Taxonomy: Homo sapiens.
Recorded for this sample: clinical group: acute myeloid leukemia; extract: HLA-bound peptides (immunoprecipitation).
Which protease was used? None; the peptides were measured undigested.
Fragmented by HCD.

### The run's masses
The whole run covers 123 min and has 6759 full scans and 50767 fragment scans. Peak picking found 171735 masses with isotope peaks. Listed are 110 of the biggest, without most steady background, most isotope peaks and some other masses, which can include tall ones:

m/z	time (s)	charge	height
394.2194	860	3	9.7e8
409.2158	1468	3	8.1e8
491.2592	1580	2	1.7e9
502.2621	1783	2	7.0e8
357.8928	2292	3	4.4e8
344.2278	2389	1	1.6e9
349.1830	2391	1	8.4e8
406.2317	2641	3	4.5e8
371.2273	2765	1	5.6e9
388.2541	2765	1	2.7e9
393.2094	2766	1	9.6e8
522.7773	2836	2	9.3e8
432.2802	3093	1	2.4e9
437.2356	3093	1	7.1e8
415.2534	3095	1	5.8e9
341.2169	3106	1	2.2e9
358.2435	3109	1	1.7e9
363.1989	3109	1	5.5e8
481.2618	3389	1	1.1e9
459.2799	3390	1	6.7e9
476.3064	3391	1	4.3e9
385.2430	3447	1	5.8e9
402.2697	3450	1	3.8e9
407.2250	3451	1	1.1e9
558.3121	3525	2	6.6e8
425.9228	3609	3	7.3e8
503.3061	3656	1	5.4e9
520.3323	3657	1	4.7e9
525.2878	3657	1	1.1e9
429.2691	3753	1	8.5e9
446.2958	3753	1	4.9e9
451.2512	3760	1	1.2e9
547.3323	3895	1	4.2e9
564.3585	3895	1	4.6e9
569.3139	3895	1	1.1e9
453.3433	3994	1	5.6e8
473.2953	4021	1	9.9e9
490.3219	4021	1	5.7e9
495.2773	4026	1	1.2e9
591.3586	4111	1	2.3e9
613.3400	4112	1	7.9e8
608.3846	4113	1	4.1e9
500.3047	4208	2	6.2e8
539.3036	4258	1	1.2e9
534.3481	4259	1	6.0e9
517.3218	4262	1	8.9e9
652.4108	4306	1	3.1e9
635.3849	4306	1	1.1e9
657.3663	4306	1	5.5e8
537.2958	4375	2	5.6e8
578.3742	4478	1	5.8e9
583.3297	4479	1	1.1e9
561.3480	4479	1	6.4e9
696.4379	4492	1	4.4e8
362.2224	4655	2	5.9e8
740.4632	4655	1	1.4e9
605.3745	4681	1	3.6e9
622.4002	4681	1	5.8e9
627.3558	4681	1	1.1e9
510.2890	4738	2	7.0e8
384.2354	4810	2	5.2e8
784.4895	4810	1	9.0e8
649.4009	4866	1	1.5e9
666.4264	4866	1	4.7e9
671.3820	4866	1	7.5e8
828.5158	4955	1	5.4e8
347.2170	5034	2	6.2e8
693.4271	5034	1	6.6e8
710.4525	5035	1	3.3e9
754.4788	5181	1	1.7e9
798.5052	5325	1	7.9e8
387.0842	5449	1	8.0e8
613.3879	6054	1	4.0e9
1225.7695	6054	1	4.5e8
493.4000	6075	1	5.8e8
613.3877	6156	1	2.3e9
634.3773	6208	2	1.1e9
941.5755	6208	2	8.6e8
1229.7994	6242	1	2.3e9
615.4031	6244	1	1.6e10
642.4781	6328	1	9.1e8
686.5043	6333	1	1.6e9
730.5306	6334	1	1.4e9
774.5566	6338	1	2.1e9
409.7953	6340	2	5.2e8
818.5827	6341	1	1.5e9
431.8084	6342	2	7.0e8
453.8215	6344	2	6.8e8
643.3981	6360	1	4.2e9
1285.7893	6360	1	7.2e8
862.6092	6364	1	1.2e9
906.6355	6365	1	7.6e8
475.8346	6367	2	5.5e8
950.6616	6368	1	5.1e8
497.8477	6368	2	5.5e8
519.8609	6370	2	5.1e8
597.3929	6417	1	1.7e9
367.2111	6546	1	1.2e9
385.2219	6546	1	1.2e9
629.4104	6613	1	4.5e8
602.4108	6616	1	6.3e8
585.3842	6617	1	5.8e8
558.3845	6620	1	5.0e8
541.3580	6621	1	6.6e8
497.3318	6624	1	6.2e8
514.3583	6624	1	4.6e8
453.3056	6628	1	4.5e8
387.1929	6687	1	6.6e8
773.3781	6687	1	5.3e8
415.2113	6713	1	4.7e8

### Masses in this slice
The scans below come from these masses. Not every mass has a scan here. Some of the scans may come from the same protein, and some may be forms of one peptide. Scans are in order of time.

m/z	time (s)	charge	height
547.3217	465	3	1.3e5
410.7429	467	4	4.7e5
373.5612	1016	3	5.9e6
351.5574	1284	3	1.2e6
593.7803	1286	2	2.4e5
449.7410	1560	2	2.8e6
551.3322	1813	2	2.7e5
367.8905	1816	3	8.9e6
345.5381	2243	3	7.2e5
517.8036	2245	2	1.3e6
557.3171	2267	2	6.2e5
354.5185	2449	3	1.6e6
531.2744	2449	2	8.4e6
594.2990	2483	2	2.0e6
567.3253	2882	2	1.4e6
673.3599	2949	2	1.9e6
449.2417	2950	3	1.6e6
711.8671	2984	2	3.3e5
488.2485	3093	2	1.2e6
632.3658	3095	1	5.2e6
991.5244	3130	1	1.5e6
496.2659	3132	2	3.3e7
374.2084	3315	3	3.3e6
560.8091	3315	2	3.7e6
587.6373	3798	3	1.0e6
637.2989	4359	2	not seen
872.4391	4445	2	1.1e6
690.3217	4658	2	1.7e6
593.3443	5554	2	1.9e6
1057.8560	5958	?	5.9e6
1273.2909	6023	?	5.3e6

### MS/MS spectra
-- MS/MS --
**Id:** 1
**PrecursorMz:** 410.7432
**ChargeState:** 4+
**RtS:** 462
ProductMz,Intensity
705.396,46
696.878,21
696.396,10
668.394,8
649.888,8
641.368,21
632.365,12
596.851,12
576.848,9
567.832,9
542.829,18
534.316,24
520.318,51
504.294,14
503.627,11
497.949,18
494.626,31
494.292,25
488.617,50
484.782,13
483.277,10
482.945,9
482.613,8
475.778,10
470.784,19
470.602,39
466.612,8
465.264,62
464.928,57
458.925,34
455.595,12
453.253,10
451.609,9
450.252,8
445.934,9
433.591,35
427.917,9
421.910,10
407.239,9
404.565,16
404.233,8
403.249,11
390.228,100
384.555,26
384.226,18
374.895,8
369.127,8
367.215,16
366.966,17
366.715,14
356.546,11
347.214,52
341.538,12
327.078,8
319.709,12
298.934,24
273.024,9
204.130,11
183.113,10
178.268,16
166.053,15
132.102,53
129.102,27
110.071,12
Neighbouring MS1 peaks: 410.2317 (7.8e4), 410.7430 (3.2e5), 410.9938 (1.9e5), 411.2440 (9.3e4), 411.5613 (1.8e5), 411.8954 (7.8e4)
Candidates, best first:
- APRKGKEKKEEQVI: 90%
Peak annotations:
  132.102 y1
  319.709 b6^2+
  384.226 b7^2+
  576.848 b10^2+
  641.368 b11^2+
  427.917 b11^3+
  705.396 b12^2+
  470.602 b12^3+
  503.627 b13^3+
  632.365 b11-H2O^2+
  696.396 b12-H2O^2+
  696.878 b12-NH3^2+

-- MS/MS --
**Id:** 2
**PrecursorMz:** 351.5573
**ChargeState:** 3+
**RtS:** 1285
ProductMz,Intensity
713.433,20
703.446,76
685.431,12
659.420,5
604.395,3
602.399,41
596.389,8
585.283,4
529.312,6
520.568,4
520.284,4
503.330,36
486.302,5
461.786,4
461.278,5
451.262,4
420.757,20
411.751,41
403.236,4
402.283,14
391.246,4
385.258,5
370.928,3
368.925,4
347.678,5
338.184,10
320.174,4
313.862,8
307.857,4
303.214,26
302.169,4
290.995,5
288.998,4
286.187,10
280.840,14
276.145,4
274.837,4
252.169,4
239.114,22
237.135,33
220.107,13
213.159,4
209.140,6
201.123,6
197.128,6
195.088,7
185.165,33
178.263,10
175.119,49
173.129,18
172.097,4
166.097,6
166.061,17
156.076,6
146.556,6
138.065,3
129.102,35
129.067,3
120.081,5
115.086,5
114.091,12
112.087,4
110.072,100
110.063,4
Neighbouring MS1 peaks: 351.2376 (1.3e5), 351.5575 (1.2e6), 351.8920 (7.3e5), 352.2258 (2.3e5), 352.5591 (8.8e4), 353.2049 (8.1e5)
Candidates, best first:
- IVHTVTVKR: 99%
Peak annotations:
  175.119 y1
  303.214 y2
  402.283 y3
  503.330 y4
  252.169 y4^2+
  602.399 y5
  703.446 y6
  420.757 y7^2+
  280.840 y7^3+
  313.862 y8^3+
  213.159 b2
  451.262 b4
  286.187 y2-NH3
  385.258 y3-NH3
  486.302 y4-NH3
  685.431 y6-H2O
  411.751 y7-H2O^2+
  185.165 a2
  173.129 internal TV-CO
  201.123 internal TV
  209.140 internal VH-CO
  237.135 internal VH
  239.114 internal HT
  302.169 internal TVT
  320.174 internal VHT-H2O
  338.184 internal VHT
  110.072 immonium H
  112.087 immonium R-NH3

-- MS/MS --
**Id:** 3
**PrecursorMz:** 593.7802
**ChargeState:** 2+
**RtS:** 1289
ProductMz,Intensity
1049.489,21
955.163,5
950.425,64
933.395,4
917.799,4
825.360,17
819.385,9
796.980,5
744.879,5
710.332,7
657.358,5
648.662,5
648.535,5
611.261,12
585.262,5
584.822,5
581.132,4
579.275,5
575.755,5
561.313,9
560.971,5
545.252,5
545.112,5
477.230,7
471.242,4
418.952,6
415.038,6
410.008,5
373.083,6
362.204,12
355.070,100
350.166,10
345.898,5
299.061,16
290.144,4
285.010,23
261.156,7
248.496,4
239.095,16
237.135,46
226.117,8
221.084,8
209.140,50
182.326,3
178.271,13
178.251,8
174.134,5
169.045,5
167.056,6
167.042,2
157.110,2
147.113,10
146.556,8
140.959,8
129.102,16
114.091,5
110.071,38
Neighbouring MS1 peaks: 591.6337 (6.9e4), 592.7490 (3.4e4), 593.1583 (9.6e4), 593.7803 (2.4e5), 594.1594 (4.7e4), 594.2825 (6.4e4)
Candidates, best first:
- HVMNEVDTNK: 99%
Peak annotations:
  147.113 y1
  261.156 y2
  362.204 y3
  477.230 y4
  819.385 y7
  950.425 y8
  1049.489 y9
  237.135 b2
  611.261 b5
  710.332 b6
  825.360 b7
  129.102 y1-H2O
  933.395 y8-NH3
  350.166 b3-H2O
  209.140 a2
  585.262 p-NH3^2+
  110.071 immonium H

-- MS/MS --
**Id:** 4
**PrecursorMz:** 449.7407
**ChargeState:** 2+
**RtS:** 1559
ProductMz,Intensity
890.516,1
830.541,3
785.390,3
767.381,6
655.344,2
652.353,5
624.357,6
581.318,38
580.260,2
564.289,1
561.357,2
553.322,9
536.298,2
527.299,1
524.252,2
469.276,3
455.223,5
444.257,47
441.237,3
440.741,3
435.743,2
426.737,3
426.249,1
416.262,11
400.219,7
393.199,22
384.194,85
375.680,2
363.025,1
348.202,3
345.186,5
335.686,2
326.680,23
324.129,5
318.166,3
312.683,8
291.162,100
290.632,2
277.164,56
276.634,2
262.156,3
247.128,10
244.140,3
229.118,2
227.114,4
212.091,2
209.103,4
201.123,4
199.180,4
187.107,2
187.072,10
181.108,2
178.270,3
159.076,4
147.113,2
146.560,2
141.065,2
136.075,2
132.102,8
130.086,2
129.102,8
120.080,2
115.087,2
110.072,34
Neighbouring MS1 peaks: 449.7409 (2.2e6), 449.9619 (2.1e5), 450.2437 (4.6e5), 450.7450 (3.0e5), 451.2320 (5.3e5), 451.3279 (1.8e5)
Candidates, best first:
- SRTVHADL: 99%
Peak annotations:
  132.102 y1
  247.128 y2
  318.166 y3
  455.223 y4
  655.344 y6
  244.140 b2
  345.186 b3
  444.257 b4
  581.318 b5
  291.162 b5^2+
  652.353 b6
  326.680 b6^2+
  767.381 b7
  384.194 b7^2+
  229.118 y2-H2O
  227.114 b2-NH3
  426.249 b4-H2O
  564.289 b5-NH3
  375.680 b7-NH3^2+
  416.262 a4
  553.322 a5
  624.357 a6
  440.741 p-H2O^2+
  159.076 internal AD-CO
  181.108 internal HA-CO
  187.072 internal AD
  201.123 internal TV
  209.103 internal HA
  324.129 internal HAD
  110.072 immonium H

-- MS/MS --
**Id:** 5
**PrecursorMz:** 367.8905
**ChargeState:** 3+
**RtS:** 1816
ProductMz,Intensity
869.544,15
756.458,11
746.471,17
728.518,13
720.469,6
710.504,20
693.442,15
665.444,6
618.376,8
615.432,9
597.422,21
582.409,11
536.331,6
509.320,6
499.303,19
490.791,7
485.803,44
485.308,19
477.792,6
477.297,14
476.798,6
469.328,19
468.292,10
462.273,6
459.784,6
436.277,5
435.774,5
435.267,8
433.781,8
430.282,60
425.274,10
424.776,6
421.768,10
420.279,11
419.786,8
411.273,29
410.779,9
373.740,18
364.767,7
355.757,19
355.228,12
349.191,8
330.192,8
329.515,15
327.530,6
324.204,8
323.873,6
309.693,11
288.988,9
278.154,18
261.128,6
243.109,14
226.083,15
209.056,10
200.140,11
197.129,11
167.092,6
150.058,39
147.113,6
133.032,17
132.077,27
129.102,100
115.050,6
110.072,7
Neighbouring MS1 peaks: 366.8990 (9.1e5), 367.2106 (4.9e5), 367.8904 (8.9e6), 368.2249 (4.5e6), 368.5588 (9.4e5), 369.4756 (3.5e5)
Candidates, best first:
- NQLKRIAKM: 99%
Peak annotations:
  150.058 y1
  278.154 y2
  349.191 y3
  462.273 y4
  618.376 y5
  309.693 y5^2+
  746.471 y6
  373.740 y6^2+
  430.282 y7^2+
  243.109 b2
  261.128 y2-NH3
  421.768 y7-NH3^2+
  485.803 y8-NH3^2+
  226.083 b2-NH3
  468.292 b8-NH3^2+
  469.328 internal KRIA

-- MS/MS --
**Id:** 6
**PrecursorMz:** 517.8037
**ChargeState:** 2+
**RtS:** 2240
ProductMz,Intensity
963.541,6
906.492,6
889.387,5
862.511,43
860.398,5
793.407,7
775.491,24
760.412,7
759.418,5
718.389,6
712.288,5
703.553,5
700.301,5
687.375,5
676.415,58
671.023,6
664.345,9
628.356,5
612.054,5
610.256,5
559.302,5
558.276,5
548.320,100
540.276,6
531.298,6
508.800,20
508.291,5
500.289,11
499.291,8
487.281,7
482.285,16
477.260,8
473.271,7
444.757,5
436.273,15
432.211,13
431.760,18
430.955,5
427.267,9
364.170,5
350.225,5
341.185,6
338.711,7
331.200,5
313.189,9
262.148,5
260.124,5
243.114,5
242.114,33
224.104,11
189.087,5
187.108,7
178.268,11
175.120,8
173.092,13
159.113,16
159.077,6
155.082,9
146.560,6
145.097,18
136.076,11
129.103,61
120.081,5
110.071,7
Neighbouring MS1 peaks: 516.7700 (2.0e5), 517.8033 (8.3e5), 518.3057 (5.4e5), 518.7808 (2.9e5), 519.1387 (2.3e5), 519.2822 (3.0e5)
Candidates, best first:
- ATSVKPLRY: 95%
Peak annotations:
  548.320 y4
  676.415 y5
  338.711 y5^2+
  862.511 y7
  431.760 y7^2+
  482.285 y8^2+
  173.092 b2
  260.124 b3
  427.267 b8^2+
  531.298 y4-NH3
  155.082 b2-H2O
  242.114 b3-H2O
  341.185 b4-H2O
  145.097 a2
  508.800 p-H2O^2+
  159.113 internal SV-CO
  187.108 internal SV
  189.087 internal TS
  136.076 immonium Y

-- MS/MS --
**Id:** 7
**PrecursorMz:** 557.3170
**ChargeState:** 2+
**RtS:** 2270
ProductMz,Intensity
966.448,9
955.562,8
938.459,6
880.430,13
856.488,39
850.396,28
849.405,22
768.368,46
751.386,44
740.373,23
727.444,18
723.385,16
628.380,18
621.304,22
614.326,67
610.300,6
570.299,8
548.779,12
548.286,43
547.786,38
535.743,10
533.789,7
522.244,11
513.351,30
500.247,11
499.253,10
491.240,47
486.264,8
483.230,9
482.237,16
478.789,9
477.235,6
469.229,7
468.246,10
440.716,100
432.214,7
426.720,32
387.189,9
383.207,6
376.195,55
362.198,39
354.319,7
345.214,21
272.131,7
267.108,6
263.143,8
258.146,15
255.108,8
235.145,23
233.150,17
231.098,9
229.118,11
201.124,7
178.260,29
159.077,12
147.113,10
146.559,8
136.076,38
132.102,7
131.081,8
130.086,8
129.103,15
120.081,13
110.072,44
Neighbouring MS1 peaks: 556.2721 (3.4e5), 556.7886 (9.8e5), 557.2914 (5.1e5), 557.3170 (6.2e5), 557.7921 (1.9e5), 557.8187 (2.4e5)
Candidates, best first:
- SAVEVDPIRK: 99%
Peak annotations:
  147.113 y1
  513.351 y4
  628.380 y5
  727.444 y6
  856.488 y7
  955.562 y8
  159.077 b2
  258.146 b3
  387.189 b4
  129.103 y1-H2O
  130.086 y1-NH3
  468.246 b5-H2O
  131.081 a2

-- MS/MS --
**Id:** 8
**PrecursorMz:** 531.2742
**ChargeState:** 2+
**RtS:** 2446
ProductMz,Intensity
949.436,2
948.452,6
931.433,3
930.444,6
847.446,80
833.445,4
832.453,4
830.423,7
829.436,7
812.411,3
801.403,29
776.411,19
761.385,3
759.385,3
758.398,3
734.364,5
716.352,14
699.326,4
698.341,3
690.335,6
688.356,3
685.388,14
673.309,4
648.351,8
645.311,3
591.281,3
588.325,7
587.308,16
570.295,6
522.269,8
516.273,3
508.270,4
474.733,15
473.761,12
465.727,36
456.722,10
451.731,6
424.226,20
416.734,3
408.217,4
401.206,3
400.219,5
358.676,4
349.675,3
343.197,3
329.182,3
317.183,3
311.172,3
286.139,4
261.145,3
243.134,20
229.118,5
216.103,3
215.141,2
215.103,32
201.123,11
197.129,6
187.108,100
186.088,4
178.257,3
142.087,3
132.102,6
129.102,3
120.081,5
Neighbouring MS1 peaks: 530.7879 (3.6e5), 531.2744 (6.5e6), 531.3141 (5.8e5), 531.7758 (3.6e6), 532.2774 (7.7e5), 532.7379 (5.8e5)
Candidates, best first:
- DVAQRCKEL: 99%
Peak annotations:
  132.102 y1
  261.145 y2
  648.351 y5
  776.411 y6
  847.446 y7
  424.226 y7^2+
  473.761 y8^2+
  215.103 b2
  286.139 b3
  570.295 b5
  673.309 b6
  801.403 b7
  401.206 b7^2+
  930.444 b8
  465.727 b8^2+
  243.134 y2-H2O
  758.398 y6-H2O
  759.385 y6-NH3
  829.436 y7-H2O
  830.423 y7-NH3
  456.722 b8-H2O^2+
  187.108 a2
  645.311 a6
  522.269 p-H2O^2+
  516.273 internal QRCK

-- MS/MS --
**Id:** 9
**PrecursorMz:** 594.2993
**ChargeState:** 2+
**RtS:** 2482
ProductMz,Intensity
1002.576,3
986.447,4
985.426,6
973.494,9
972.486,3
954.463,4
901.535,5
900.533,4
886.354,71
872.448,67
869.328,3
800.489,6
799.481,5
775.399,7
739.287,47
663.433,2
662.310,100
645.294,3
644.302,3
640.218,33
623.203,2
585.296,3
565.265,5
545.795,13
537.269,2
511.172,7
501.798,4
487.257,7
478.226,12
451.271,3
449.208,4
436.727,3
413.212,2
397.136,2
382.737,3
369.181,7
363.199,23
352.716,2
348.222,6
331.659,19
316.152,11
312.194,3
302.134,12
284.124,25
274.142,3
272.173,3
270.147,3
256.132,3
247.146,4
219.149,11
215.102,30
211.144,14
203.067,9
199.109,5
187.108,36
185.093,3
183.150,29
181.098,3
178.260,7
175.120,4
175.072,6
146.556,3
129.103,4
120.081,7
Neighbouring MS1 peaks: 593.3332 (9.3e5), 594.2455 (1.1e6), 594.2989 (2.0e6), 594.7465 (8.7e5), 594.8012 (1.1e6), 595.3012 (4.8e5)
Candidates, best first:
- DVTPIPSDSTR: 99%
Peak annotations:
  175.120 y1
  363.199 y3
  478.226 y4
  565.265 y5
  662.310 y6
  331.659 y6^2+
  775.399 y7
  872.448 y8
  436.727 y8^2+
  973.494 y9
  487.257 y9^2+
  215.102 b2
  316.152 b3
  644.302 y6-H2O
  187.108 a2
  585.296 p-H2O^2+
  175.072 internal SD-CO
  181.098 internal TP-H2O
  183.150 internal PI-CO
  185.093 internal PS
  199.109 internal TP
  203.067 internal SD
  211.144 internal PI
  312.194 internal TPI

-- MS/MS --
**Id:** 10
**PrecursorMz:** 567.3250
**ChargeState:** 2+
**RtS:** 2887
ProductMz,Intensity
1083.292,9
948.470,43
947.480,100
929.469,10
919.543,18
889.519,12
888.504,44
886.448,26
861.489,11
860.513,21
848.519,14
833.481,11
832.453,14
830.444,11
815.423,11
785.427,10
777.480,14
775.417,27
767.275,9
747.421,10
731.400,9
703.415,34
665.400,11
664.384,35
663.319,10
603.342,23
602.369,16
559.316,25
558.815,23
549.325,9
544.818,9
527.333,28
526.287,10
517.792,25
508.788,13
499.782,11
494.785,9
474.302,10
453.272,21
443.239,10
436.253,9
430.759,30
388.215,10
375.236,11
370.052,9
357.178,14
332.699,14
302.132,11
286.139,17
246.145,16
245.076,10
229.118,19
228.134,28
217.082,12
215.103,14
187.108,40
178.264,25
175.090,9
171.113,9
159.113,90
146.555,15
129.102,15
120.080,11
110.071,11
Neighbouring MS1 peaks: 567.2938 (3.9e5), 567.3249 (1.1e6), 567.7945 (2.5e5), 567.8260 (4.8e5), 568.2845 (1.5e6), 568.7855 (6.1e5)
Candidates, best first:
- DVAALHGPVVR: 99%
Peak annotations:
  527.333 y5
  664.384 y6
  332.699 y6^2+
  777.480 y7
  848.519 y8
  919.543 y9
  215.103 b2
  286.139 b3
  357.178 b4
  187.108 a2
  558.815 p-NH3^2+
  110.071 immonium H
  559.316 p-NH3^2+ M+1

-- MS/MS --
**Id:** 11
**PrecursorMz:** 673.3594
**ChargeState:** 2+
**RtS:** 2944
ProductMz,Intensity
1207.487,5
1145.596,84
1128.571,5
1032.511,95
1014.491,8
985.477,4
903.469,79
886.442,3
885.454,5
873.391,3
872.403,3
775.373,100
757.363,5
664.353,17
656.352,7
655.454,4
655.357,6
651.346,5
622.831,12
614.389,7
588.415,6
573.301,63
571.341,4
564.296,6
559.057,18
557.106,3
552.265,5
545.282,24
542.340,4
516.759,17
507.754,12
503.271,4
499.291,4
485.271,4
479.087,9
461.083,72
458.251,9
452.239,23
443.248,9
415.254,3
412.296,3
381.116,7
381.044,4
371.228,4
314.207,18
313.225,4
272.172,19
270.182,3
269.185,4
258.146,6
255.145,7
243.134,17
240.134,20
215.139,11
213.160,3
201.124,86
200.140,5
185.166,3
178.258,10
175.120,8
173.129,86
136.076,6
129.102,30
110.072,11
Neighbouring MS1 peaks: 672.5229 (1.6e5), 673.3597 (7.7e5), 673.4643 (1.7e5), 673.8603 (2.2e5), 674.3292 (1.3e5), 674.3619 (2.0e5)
Candidates, best first:
- TVIEKTESWPR: 99%
Peak annotations:
  175.120 y1
  272.172 y2
  458.251 y3
  545.282 y4
  775.373 y6
  903.469 y7
  452.239 y7^2+
  1032.511 y8
  516.759 y8^2+
  1145.596 y9
  573.301 y9^2+
  622.831 y10^2+
  201.124 b2
  314.207 b3
  443.248 b4
  571.341 b5
  255.145 y2-NH3
  757.363 y6-H2O
  885.454 y7-H2O
  886.442 y7-NH3
  1014.491 y8-H2O
  507.754 y8-H2O^2+
  1128.571 y9-NH3
  564.296 y9-H2O^2+
  173.129 a2
  415.254 a4
  664.353 p-H2O^2+
  185.166 internal VI-CO
  213.160 internal VI
  215.139 internal IE-CO
  240.134 internal EK-H2O
  243.134 internal IE
  258.146 internal EK
  371.228 internal IEK

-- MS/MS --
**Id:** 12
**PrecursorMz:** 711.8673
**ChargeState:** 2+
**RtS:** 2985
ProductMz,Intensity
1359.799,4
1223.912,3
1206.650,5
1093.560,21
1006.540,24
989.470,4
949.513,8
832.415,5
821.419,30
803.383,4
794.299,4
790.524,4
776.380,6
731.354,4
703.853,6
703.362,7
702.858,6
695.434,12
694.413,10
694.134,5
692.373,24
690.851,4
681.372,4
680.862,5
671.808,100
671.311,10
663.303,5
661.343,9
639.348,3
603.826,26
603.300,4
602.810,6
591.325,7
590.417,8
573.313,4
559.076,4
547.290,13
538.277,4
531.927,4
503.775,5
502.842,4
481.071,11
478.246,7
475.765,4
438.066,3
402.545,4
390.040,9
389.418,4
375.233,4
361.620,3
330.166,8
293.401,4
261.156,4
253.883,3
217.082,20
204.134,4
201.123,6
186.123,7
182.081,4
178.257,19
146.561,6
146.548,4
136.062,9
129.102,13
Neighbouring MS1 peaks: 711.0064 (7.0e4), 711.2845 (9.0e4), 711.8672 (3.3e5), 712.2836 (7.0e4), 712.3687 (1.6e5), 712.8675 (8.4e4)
Candidates, best first:
- TDLSGKETICRVT: 99%
Peak annotations:
  375.233 y3
  478.246 y4
  591.325 y5
  692.373 y6
  821.419 y7
  949.513 y8
  1006.540 y9
  503.775 y9^2+
  1093.560 y10
  547.290 y10^2+
  1206.650 y11
  603.826 y11^2+
  661.343 y12^2+
  217.082 b2
  330.166 b3
  731.354 b7
  832.415 b8
  602.810 b11^2+
  201.123 y2-H2O
  573.313 y5-H2O
  538.277 y10-H2O^2+
  702.858 p-H2O^2+
  703.362 p-NH3^2+
  186.123 internal GK

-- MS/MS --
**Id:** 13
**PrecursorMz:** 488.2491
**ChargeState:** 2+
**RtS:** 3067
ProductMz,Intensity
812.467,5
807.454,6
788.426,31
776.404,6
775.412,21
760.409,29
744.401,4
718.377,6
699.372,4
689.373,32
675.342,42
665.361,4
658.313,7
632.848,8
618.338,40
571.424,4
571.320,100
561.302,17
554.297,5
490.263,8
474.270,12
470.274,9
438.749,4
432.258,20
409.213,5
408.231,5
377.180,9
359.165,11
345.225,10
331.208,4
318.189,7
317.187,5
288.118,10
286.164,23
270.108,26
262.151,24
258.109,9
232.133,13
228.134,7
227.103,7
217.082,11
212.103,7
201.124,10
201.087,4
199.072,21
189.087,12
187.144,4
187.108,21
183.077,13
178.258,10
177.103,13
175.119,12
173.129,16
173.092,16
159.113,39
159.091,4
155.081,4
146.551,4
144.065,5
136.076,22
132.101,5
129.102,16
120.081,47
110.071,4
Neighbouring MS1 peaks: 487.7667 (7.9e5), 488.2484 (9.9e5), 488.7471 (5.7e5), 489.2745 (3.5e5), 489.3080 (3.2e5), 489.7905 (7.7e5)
Candidates, best first:
- EAGFPEVAR: 99%
Peak annotations:
  175.119 y1
  345.225 y3
  474.270 y4
  571.320 y5
  286.164 y5^2+
  775.412 y7
  201.087 b2
  258.109 b3
  554.297 y5-NH3
  183.077 b2-H2O
  173.092 a2
  120.081 immonium F

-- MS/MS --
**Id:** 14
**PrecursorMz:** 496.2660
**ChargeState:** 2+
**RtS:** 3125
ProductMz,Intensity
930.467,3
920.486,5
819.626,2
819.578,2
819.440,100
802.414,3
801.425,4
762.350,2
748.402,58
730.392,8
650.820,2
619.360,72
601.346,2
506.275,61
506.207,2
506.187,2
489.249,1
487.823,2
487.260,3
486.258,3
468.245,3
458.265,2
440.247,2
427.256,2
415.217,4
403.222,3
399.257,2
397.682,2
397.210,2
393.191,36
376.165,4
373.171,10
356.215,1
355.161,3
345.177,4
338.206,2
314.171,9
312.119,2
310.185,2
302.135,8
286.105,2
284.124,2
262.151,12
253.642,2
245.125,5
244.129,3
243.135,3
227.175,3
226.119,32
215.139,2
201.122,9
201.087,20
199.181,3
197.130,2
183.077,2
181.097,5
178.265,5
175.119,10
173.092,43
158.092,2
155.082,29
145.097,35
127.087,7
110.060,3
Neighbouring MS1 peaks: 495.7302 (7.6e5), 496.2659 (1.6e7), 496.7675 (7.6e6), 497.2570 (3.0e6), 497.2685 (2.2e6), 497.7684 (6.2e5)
Candidates, best first:
- ATAELIMSR: 99%
Peak annotations:
  175.119 y1
  262.151 y2
  393.191 y3
  506.275 y4
  253.642 y4^2+
  619.360 y5
  310.185 y5^2+
  748.402 y6
  819.440 y7
  920.486 y8
  173.092 b2
  244.129 b3
  373.171 b4
  486.258 b5
  158.092 y1-NH3
  245.125 y2-NH3
  376.165 y3-NH3
  489.249 y4-NH3
  601.346 y5-H2O
  801.425 y7-H2O
  802.414 y7-NH3
  155.082 b2-H2O
  226.119 b3-H2O
  355.161 b4-H2O
  468.245 b5-H2O
  145.097 a2
  345.177 a4
  458.265 a5
  487.260 p-H2O^2+
  183.077 internal AE-H2O
  199.181 internal LI-CO
  201.087 internal AE
  215.139 internal EL-CO
  227.175 internal LI
  243.135 internal EL
  284.124 internal TAE-H2O
  302.135 internal TAE
  314.171 internal AEL
  338.206 internal ELI-H2O
  356.215 internal ELI
  415.217 internal TAEL
  427.256 internal AELI

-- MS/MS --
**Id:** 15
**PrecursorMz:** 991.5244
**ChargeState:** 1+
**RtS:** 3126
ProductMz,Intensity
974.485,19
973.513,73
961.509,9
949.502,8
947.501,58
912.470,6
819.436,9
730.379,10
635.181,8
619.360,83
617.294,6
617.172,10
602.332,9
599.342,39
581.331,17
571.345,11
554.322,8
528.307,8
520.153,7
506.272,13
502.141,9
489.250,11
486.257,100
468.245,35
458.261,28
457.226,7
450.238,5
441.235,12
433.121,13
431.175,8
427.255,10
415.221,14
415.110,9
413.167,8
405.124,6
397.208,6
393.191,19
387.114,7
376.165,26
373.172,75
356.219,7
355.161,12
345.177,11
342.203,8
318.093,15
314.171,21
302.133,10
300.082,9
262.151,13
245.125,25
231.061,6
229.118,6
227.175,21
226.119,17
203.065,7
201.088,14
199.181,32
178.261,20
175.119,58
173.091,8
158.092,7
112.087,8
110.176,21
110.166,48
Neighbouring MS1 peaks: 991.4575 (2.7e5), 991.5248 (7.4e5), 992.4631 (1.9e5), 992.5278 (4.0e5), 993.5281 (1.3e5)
Same neutral mass as scan 14, in a different charge state and at about the same time. The peaks in common include scan 14's b4, b5, y1, y2, y3, y4, y5 and y7.
Candidates, best first:
- ATAELIMSR: 95%
Peak annotations:
  175.119 y1
  262.151 y2
  393.191 y3
  506.272 y4
  619.360 y5
  819.436 y7
  173.091 b2
  373.172 b4
  486.257 b5
  599.342 b6
  730.379 b7
  489.250 y4-NH3
  602.332 y5-NH3
  355.161 b4-H2O
  468.245 b5-H2O
  581.331 b6-H2O
  345.177 a4
  458.261 a5
  571.345 a6
  973.513 p-H2O
  974.485 p-NH3
  199.181 internal LI-CO
  201.088 internal AE
  227.175 internal LI
  302.133 internal TAE
  314.171 internal AEL
  356.219 internal ELI
  415.221 internal TAEL
  427.255 internal AELI
  112.087 immonium R-NH3

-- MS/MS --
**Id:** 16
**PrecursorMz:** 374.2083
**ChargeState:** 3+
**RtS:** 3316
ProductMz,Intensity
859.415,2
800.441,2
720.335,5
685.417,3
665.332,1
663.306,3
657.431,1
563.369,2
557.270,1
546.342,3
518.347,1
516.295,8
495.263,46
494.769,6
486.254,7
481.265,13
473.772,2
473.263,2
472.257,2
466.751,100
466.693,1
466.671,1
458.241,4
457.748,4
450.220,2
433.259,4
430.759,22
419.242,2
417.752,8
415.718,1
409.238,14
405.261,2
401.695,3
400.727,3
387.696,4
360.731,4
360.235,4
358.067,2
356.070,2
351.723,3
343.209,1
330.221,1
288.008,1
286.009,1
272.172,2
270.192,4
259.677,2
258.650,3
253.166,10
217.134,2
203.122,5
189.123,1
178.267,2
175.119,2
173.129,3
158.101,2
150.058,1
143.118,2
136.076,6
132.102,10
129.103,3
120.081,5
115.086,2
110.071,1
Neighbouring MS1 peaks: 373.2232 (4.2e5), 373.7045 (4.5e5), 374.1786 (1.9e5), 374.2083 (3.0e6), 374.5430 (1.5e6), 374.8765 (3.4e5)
Candidates, best first:
- LRYLRDDGL: 99%
Peak annotations:
  132.102 y1
  189.123 y2
  270.192 b2
  433.259 b3
  217.134 b3^2+
  546.342 b4
  351.723 b5^2+
  409.238 b6^2+
  466.751 b7^2+
  495.263 b8^2+
  557.270 y5-H2O
  253.166 b2-NH3
  685.417 b5-NH3
  343.209 b5-NH3^2+
  800.441 b6-NH3
  400.727 b6-NH3^2+
  457.748 b7-H2O^2+
  458.241 b7-NH3^2+
  486.254 b8-H2O^2+
  405.261 a3
  518.347 a4
  136.076 immonium Y

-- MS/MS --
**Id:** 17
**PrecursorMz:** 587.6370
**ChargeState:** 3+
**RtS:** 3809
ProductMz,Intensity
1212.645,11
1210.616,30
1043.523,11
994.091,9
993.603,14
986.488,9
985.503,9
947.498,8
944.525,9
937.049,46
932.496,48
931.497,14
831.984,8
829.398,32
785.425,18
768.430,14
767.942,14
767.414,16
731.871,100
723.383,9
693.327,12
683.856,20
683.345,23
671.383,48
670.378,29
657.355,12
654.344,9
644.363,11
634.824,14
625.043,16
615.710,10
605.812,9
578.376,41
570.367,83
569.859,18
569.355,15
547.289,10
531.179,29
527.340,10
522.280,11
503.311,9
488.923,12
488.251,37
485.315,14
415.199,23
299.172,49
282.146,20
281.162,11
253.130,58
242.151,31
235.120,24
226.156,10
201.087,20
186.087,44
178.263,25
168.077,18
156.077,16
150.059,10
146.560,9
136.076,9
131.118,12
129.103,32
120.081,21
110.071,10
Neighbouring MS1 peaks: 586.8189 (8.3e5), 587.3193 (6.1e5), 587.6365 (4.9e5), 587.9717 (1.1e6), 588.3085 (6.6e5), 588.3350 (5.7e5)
Candidates, best first:
- QGIPPSGPAGELKFEPH: 90%
Peak annotations:
  156.077 y1
  253.130 y2
  634.824 y12^2+
  683.345 y13^2+
  731.871 y14^2+
  488.251 y14^3+
  186.087 b2
  299.172 b3
  235.120 y2-H2O
  168.077 b2-H2O
  281.162 b3-H2O
  282.146 b3-NH3
  110.071 immonium H
  120.081 immonium F

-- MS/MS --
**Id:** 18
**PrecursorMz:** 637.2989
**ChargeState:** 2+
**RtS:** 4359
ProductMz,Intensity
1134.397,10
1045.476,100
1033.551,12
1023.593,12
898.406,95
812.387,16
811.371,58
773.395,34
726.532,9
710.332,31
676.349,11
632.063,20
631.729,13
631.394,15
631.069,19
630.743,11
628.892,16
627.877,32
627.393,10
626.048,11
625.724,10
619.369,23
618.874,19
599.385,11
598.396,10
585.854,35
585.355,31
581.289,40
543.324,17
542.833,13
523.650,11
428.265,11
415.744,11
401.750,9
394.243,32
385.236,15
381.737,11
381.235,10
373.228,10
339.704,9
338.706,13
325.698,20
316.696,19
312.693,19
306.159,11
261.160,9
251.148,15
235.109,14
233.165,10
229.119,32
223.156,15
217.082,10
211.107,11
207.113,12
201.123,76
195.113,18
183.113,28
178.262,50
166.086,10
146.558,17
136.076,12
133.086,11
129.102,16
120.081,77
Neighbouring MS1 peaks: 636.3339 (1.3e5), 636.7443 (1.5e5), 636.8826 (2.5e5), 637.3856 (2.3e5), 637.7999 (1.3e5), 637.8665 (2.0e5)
Candidates, best first:
- EVFSTEFQMR: 99%
Peak annotations:
  306.159 y2
  581.289 y4
  710.332 y5
  811.371 y6
  898.406 y7
  1045.476 y8
  229.119 b2
  211.107 b2-H2O
  201.123 a2
  120.081 immonium F

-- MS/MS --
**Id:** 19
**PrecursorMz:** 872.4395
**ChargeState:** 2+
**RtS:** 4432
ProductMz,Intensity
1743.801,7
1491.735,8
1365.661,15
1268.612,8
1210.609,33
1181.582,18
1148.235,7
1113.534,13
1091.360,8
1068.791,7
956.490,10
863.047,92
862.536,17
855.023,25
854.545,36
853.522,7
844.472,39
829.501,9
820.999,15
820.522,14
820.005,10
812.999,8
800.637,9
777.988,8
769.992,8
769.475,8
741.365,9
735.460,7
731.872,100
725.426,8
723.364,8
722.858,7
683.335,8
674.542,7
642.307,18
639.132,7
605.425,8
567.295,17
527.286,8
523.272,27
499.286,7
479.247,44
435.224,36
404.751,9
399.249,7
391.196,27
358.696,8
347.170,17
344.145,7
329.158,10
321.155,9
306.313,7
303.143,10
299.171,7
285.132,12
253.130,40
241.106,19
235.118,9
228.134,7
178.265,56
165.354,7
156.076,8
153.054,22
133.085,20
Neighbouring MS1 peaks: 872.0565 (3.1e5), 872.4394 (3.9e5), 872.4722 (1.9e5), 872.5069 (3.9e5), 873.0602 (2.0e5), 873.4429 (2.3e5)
Relative to scan 17, this peptide measures about 17.02 Da lighter. Recurring here: that scan's y1, y2, y13^2+ and y14^2+.
Candidates, best first:
- (-17.03)-QGIPPSGPAGELKFEPH: 90%
Peak annotations:
  156.076 y1
  253.130 y2
  956.490 y8
  1181.582 y11
  1268.612 y12
  1365.661 y13
  683.335 y13^2+
  731.872 y14^2+
  1491.735 b15
  235.118 y2-H2O
  722.858 y14-H2O^2+
  723.364 y14-NH3^2+

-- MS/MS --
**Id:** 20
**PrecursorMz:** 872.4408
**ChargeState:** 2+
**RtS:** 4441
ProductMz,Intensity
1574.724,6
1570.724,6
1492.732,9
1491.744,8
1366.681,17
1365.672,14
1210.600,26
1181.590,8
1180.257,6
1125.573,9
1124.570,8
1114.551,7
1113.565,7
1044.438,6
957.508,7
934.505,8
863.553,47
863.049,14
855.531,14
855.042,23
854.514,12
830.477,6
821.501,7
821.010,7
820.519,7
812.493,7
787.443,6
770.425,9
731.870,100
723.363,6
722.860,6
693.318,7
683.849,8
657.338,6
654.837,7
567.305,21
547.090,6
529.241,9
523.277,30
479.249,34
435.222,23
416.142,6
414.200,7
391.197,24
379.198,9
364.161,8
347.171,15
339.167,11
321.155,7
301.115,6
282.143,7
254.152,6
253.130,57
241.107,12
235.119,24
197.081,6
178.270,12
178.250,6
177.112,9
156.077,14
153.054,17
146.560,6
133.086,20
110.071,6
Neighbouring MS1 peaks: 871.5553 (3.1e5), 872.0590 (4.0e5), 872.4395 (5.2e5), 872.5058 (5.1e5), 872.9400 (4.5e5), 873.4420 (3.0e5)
Same precursor as scan 19 and at about the same time. Recurring here: scan 19's b15, y1, y2, y11, y13 and y14^2+.
Candidates, best first:
- (-17.03)-QGIPPSGPAGELKFEPH: 99%
Peak annotations:
  156.077 y1
  253.130 y2
  529.241 y4
  657.338 y5
  770.425 y6
  1124.570 y10
  1181.590 y11
  1365.672 y13
  731.870 y14^2+
  282.143 b3
  379.198 b4
  1491.744 b15
  235.119 y2-H2O
  364.161 y3-H2O
  722.860 y14-H2O^2+
  723.363 y14-NH3^2+
  254.152 a3
  339.167 internal PPSG
  110.071 immonium H
  1125.573 y10 M+1
  1366.681 y13 M+1

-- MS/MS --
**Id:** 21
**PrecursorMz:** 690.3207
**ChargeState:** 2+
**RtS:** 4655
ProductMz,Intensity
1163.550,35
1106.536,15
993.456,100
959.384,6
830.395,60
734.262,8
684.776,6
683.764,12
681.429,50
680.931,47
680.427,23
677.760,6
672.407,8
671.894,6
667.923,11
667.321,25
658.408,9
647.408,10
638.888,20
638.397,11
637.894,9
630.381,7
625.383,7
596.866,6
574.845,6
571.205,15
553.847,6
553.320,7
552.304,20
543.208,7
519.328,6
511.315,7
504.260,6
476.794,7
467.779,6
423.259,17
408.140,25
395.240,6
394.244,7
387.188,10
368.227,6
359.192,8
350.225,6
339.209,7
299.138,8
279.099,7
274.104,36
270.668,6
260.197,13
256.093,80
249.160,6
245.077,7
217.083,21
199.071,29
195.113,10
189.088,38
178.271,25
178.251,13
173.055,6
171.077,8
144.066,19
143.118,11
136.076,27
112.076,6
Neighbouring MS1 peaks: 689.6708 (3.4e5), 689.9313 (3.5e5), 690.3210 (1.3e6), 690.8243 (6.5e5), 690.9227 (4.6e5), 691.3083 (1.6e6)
Candidates, best first:
- DTGLYYDEYLK: 99%
Peak annotations:
  260.197 y2
  423.259 y3
  552.304 y4
  667.321 y5
  830.395 y6
  993.456 y7
  1106.536 y8
  1163.550 y9
  217.083 b2
  274.104 b3
  387.188 b4
  199.071 b2-H2O
  256.093 b3-H2O
  189.088 a2
  359.192 a4
  245.077 internal DE
  279.099 internal YD
  408.140 internal YDE
  571.205 internal YYDE
  136.076 immonium Y

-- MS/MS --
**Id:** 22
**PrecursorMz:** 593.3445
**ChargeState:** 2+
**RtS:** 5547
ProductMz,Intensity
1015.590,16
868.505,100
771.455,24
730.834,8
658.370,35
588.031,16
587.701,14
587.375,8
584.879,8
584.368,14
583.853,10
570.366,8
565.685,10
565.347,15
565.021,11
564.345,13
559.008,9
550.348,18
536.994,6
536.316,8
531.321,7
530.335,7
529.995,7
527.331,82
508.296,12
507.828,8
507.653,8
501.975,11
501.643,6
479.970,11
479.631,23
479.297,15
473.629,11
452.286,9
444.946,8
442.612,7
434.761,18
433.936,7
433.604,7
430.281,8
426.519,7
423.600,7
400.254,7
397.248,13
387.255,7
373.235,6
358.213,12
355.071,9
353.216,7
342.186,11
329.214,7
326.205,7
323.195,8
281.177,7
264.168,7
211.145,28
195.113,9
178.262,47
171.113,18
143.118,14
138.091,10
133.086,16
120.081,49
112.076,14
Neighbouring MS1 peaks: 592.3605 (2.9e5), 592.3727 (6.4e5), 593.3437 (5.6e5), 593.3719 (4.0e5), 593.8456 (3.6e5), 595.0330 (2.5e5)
Candidates, best first:
- AVFPLMPVVGR: 99%
Peak annotations:
  430.281 y4
  527.331 y5
  264.168 y5^2+
  658.370 y6
  771.455 y7
  868.505 y8
  434.761 y8^2+
  1015.590 y9
  508.296 y9^2+
  171.113 b2
  143.118 a2
  211.145 internal PL
  342.186 internal PLM
  353.216 internal PVVG
  358.213 internal FPL
  120.081 immonium F

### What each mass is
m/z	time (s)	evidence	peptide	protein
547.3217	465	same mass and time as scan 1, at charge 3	APRKGKEKKEEQVI	RPS14
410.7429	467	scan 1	APRKGKEKKEEQVI	RPS14
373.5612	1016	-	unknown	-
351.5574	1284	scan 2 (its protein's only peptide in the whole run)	IVHTVTVKR	MYNN (rests on one peptide)
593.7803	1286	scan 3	HVMNEVDTNK	NUCB2
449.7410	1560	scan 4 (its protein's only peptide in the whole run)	SRTVHADL	DCUN1D5 (rests on one peptide)
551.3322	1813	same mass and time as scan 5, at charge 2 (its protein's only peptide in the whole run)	NQLKRIAKM	TTC21B (rests on one peptide)
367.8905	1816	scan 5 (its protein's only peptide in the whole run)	NQLKRIAKM	TTC21B (rests on one peptide)
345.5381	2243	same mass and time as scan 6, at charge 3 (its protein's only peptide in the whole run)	ATSVKPLRY	MOV10L1 (rests on one peptide)
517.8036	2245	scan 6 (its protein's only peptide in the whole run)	ATSVKPLRY	MOV10L1 (rests on one peptide)
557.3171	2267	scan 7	SAVEVDPIRK	SH2D3C
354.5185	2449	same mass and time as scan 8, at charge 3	DVAQRCKEL	RPS14
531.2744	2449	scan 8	DVAQRCKEL	RPS14
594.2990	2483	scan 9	DVTPIPSDSTR	RPS14
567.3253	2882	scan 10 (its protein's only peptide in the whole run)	DVAALHGPVVR	IL4I1 (rests on one peptide)
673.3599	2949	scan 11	TVIEKTESWPR	MRPL21
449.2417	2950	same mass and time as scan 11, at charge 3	TVIEKTESWPR	MRPL21
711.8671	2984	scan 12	TDLSGKETICRVT	RPS14
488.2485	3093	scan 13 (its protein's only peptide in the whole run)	EAGFPEVAR	GPANK1 (rests on one peptide)
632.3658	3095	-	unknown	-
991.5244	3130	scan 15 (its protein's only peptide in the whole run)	ATAELIMSR	TMEM147 (rests on one peptide)
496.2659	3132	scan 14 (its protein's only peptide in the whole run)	ATAELIMSR	TMEM147 (rests on one peptide)
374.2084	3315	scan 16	LRYLRDDGL	KLHL21
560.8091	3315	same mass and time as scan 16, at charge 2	LRYLRDDGL	KLHL21
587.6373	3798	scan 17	QGIPPSGPAGELKFEPH	NUCB2
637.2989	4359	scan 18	EVFSTEFQMR	SH2D3C
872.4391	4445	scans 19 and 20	(-17.03)-QGIPPSGPAGELKFEPH	NUCB2
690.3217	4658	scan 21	DTGLYYDEYLK	NUCB2
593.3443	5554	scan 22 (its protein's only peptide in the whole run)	AVFPLMPVVGR	PIGN (rests on one peptide)
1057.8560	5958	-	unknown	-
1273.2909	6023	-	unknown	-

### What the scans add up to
- Scans 1, 8, 9 and 12: 4 peptides of Small ribosomal subunit protein uS11 (RPS14, P62263). These scans cover residues 2-15, 45-57, 80-88 and 131-141 of its 151 residues.
- Scans 3, 17, 19, 20 and 21: 3 peptides of Nucleobindin-2 (NUCB2, P80303). These scans cover residues 49-59, 300-309 and 403-419 of its 420 residues.
- Scans 7 and 18: 2 peptides of SH2 domain-containing protein 3C (SH2D3C, Q8N5H7). These scans cover residues 142-151 and 812-821 of its 860 residues.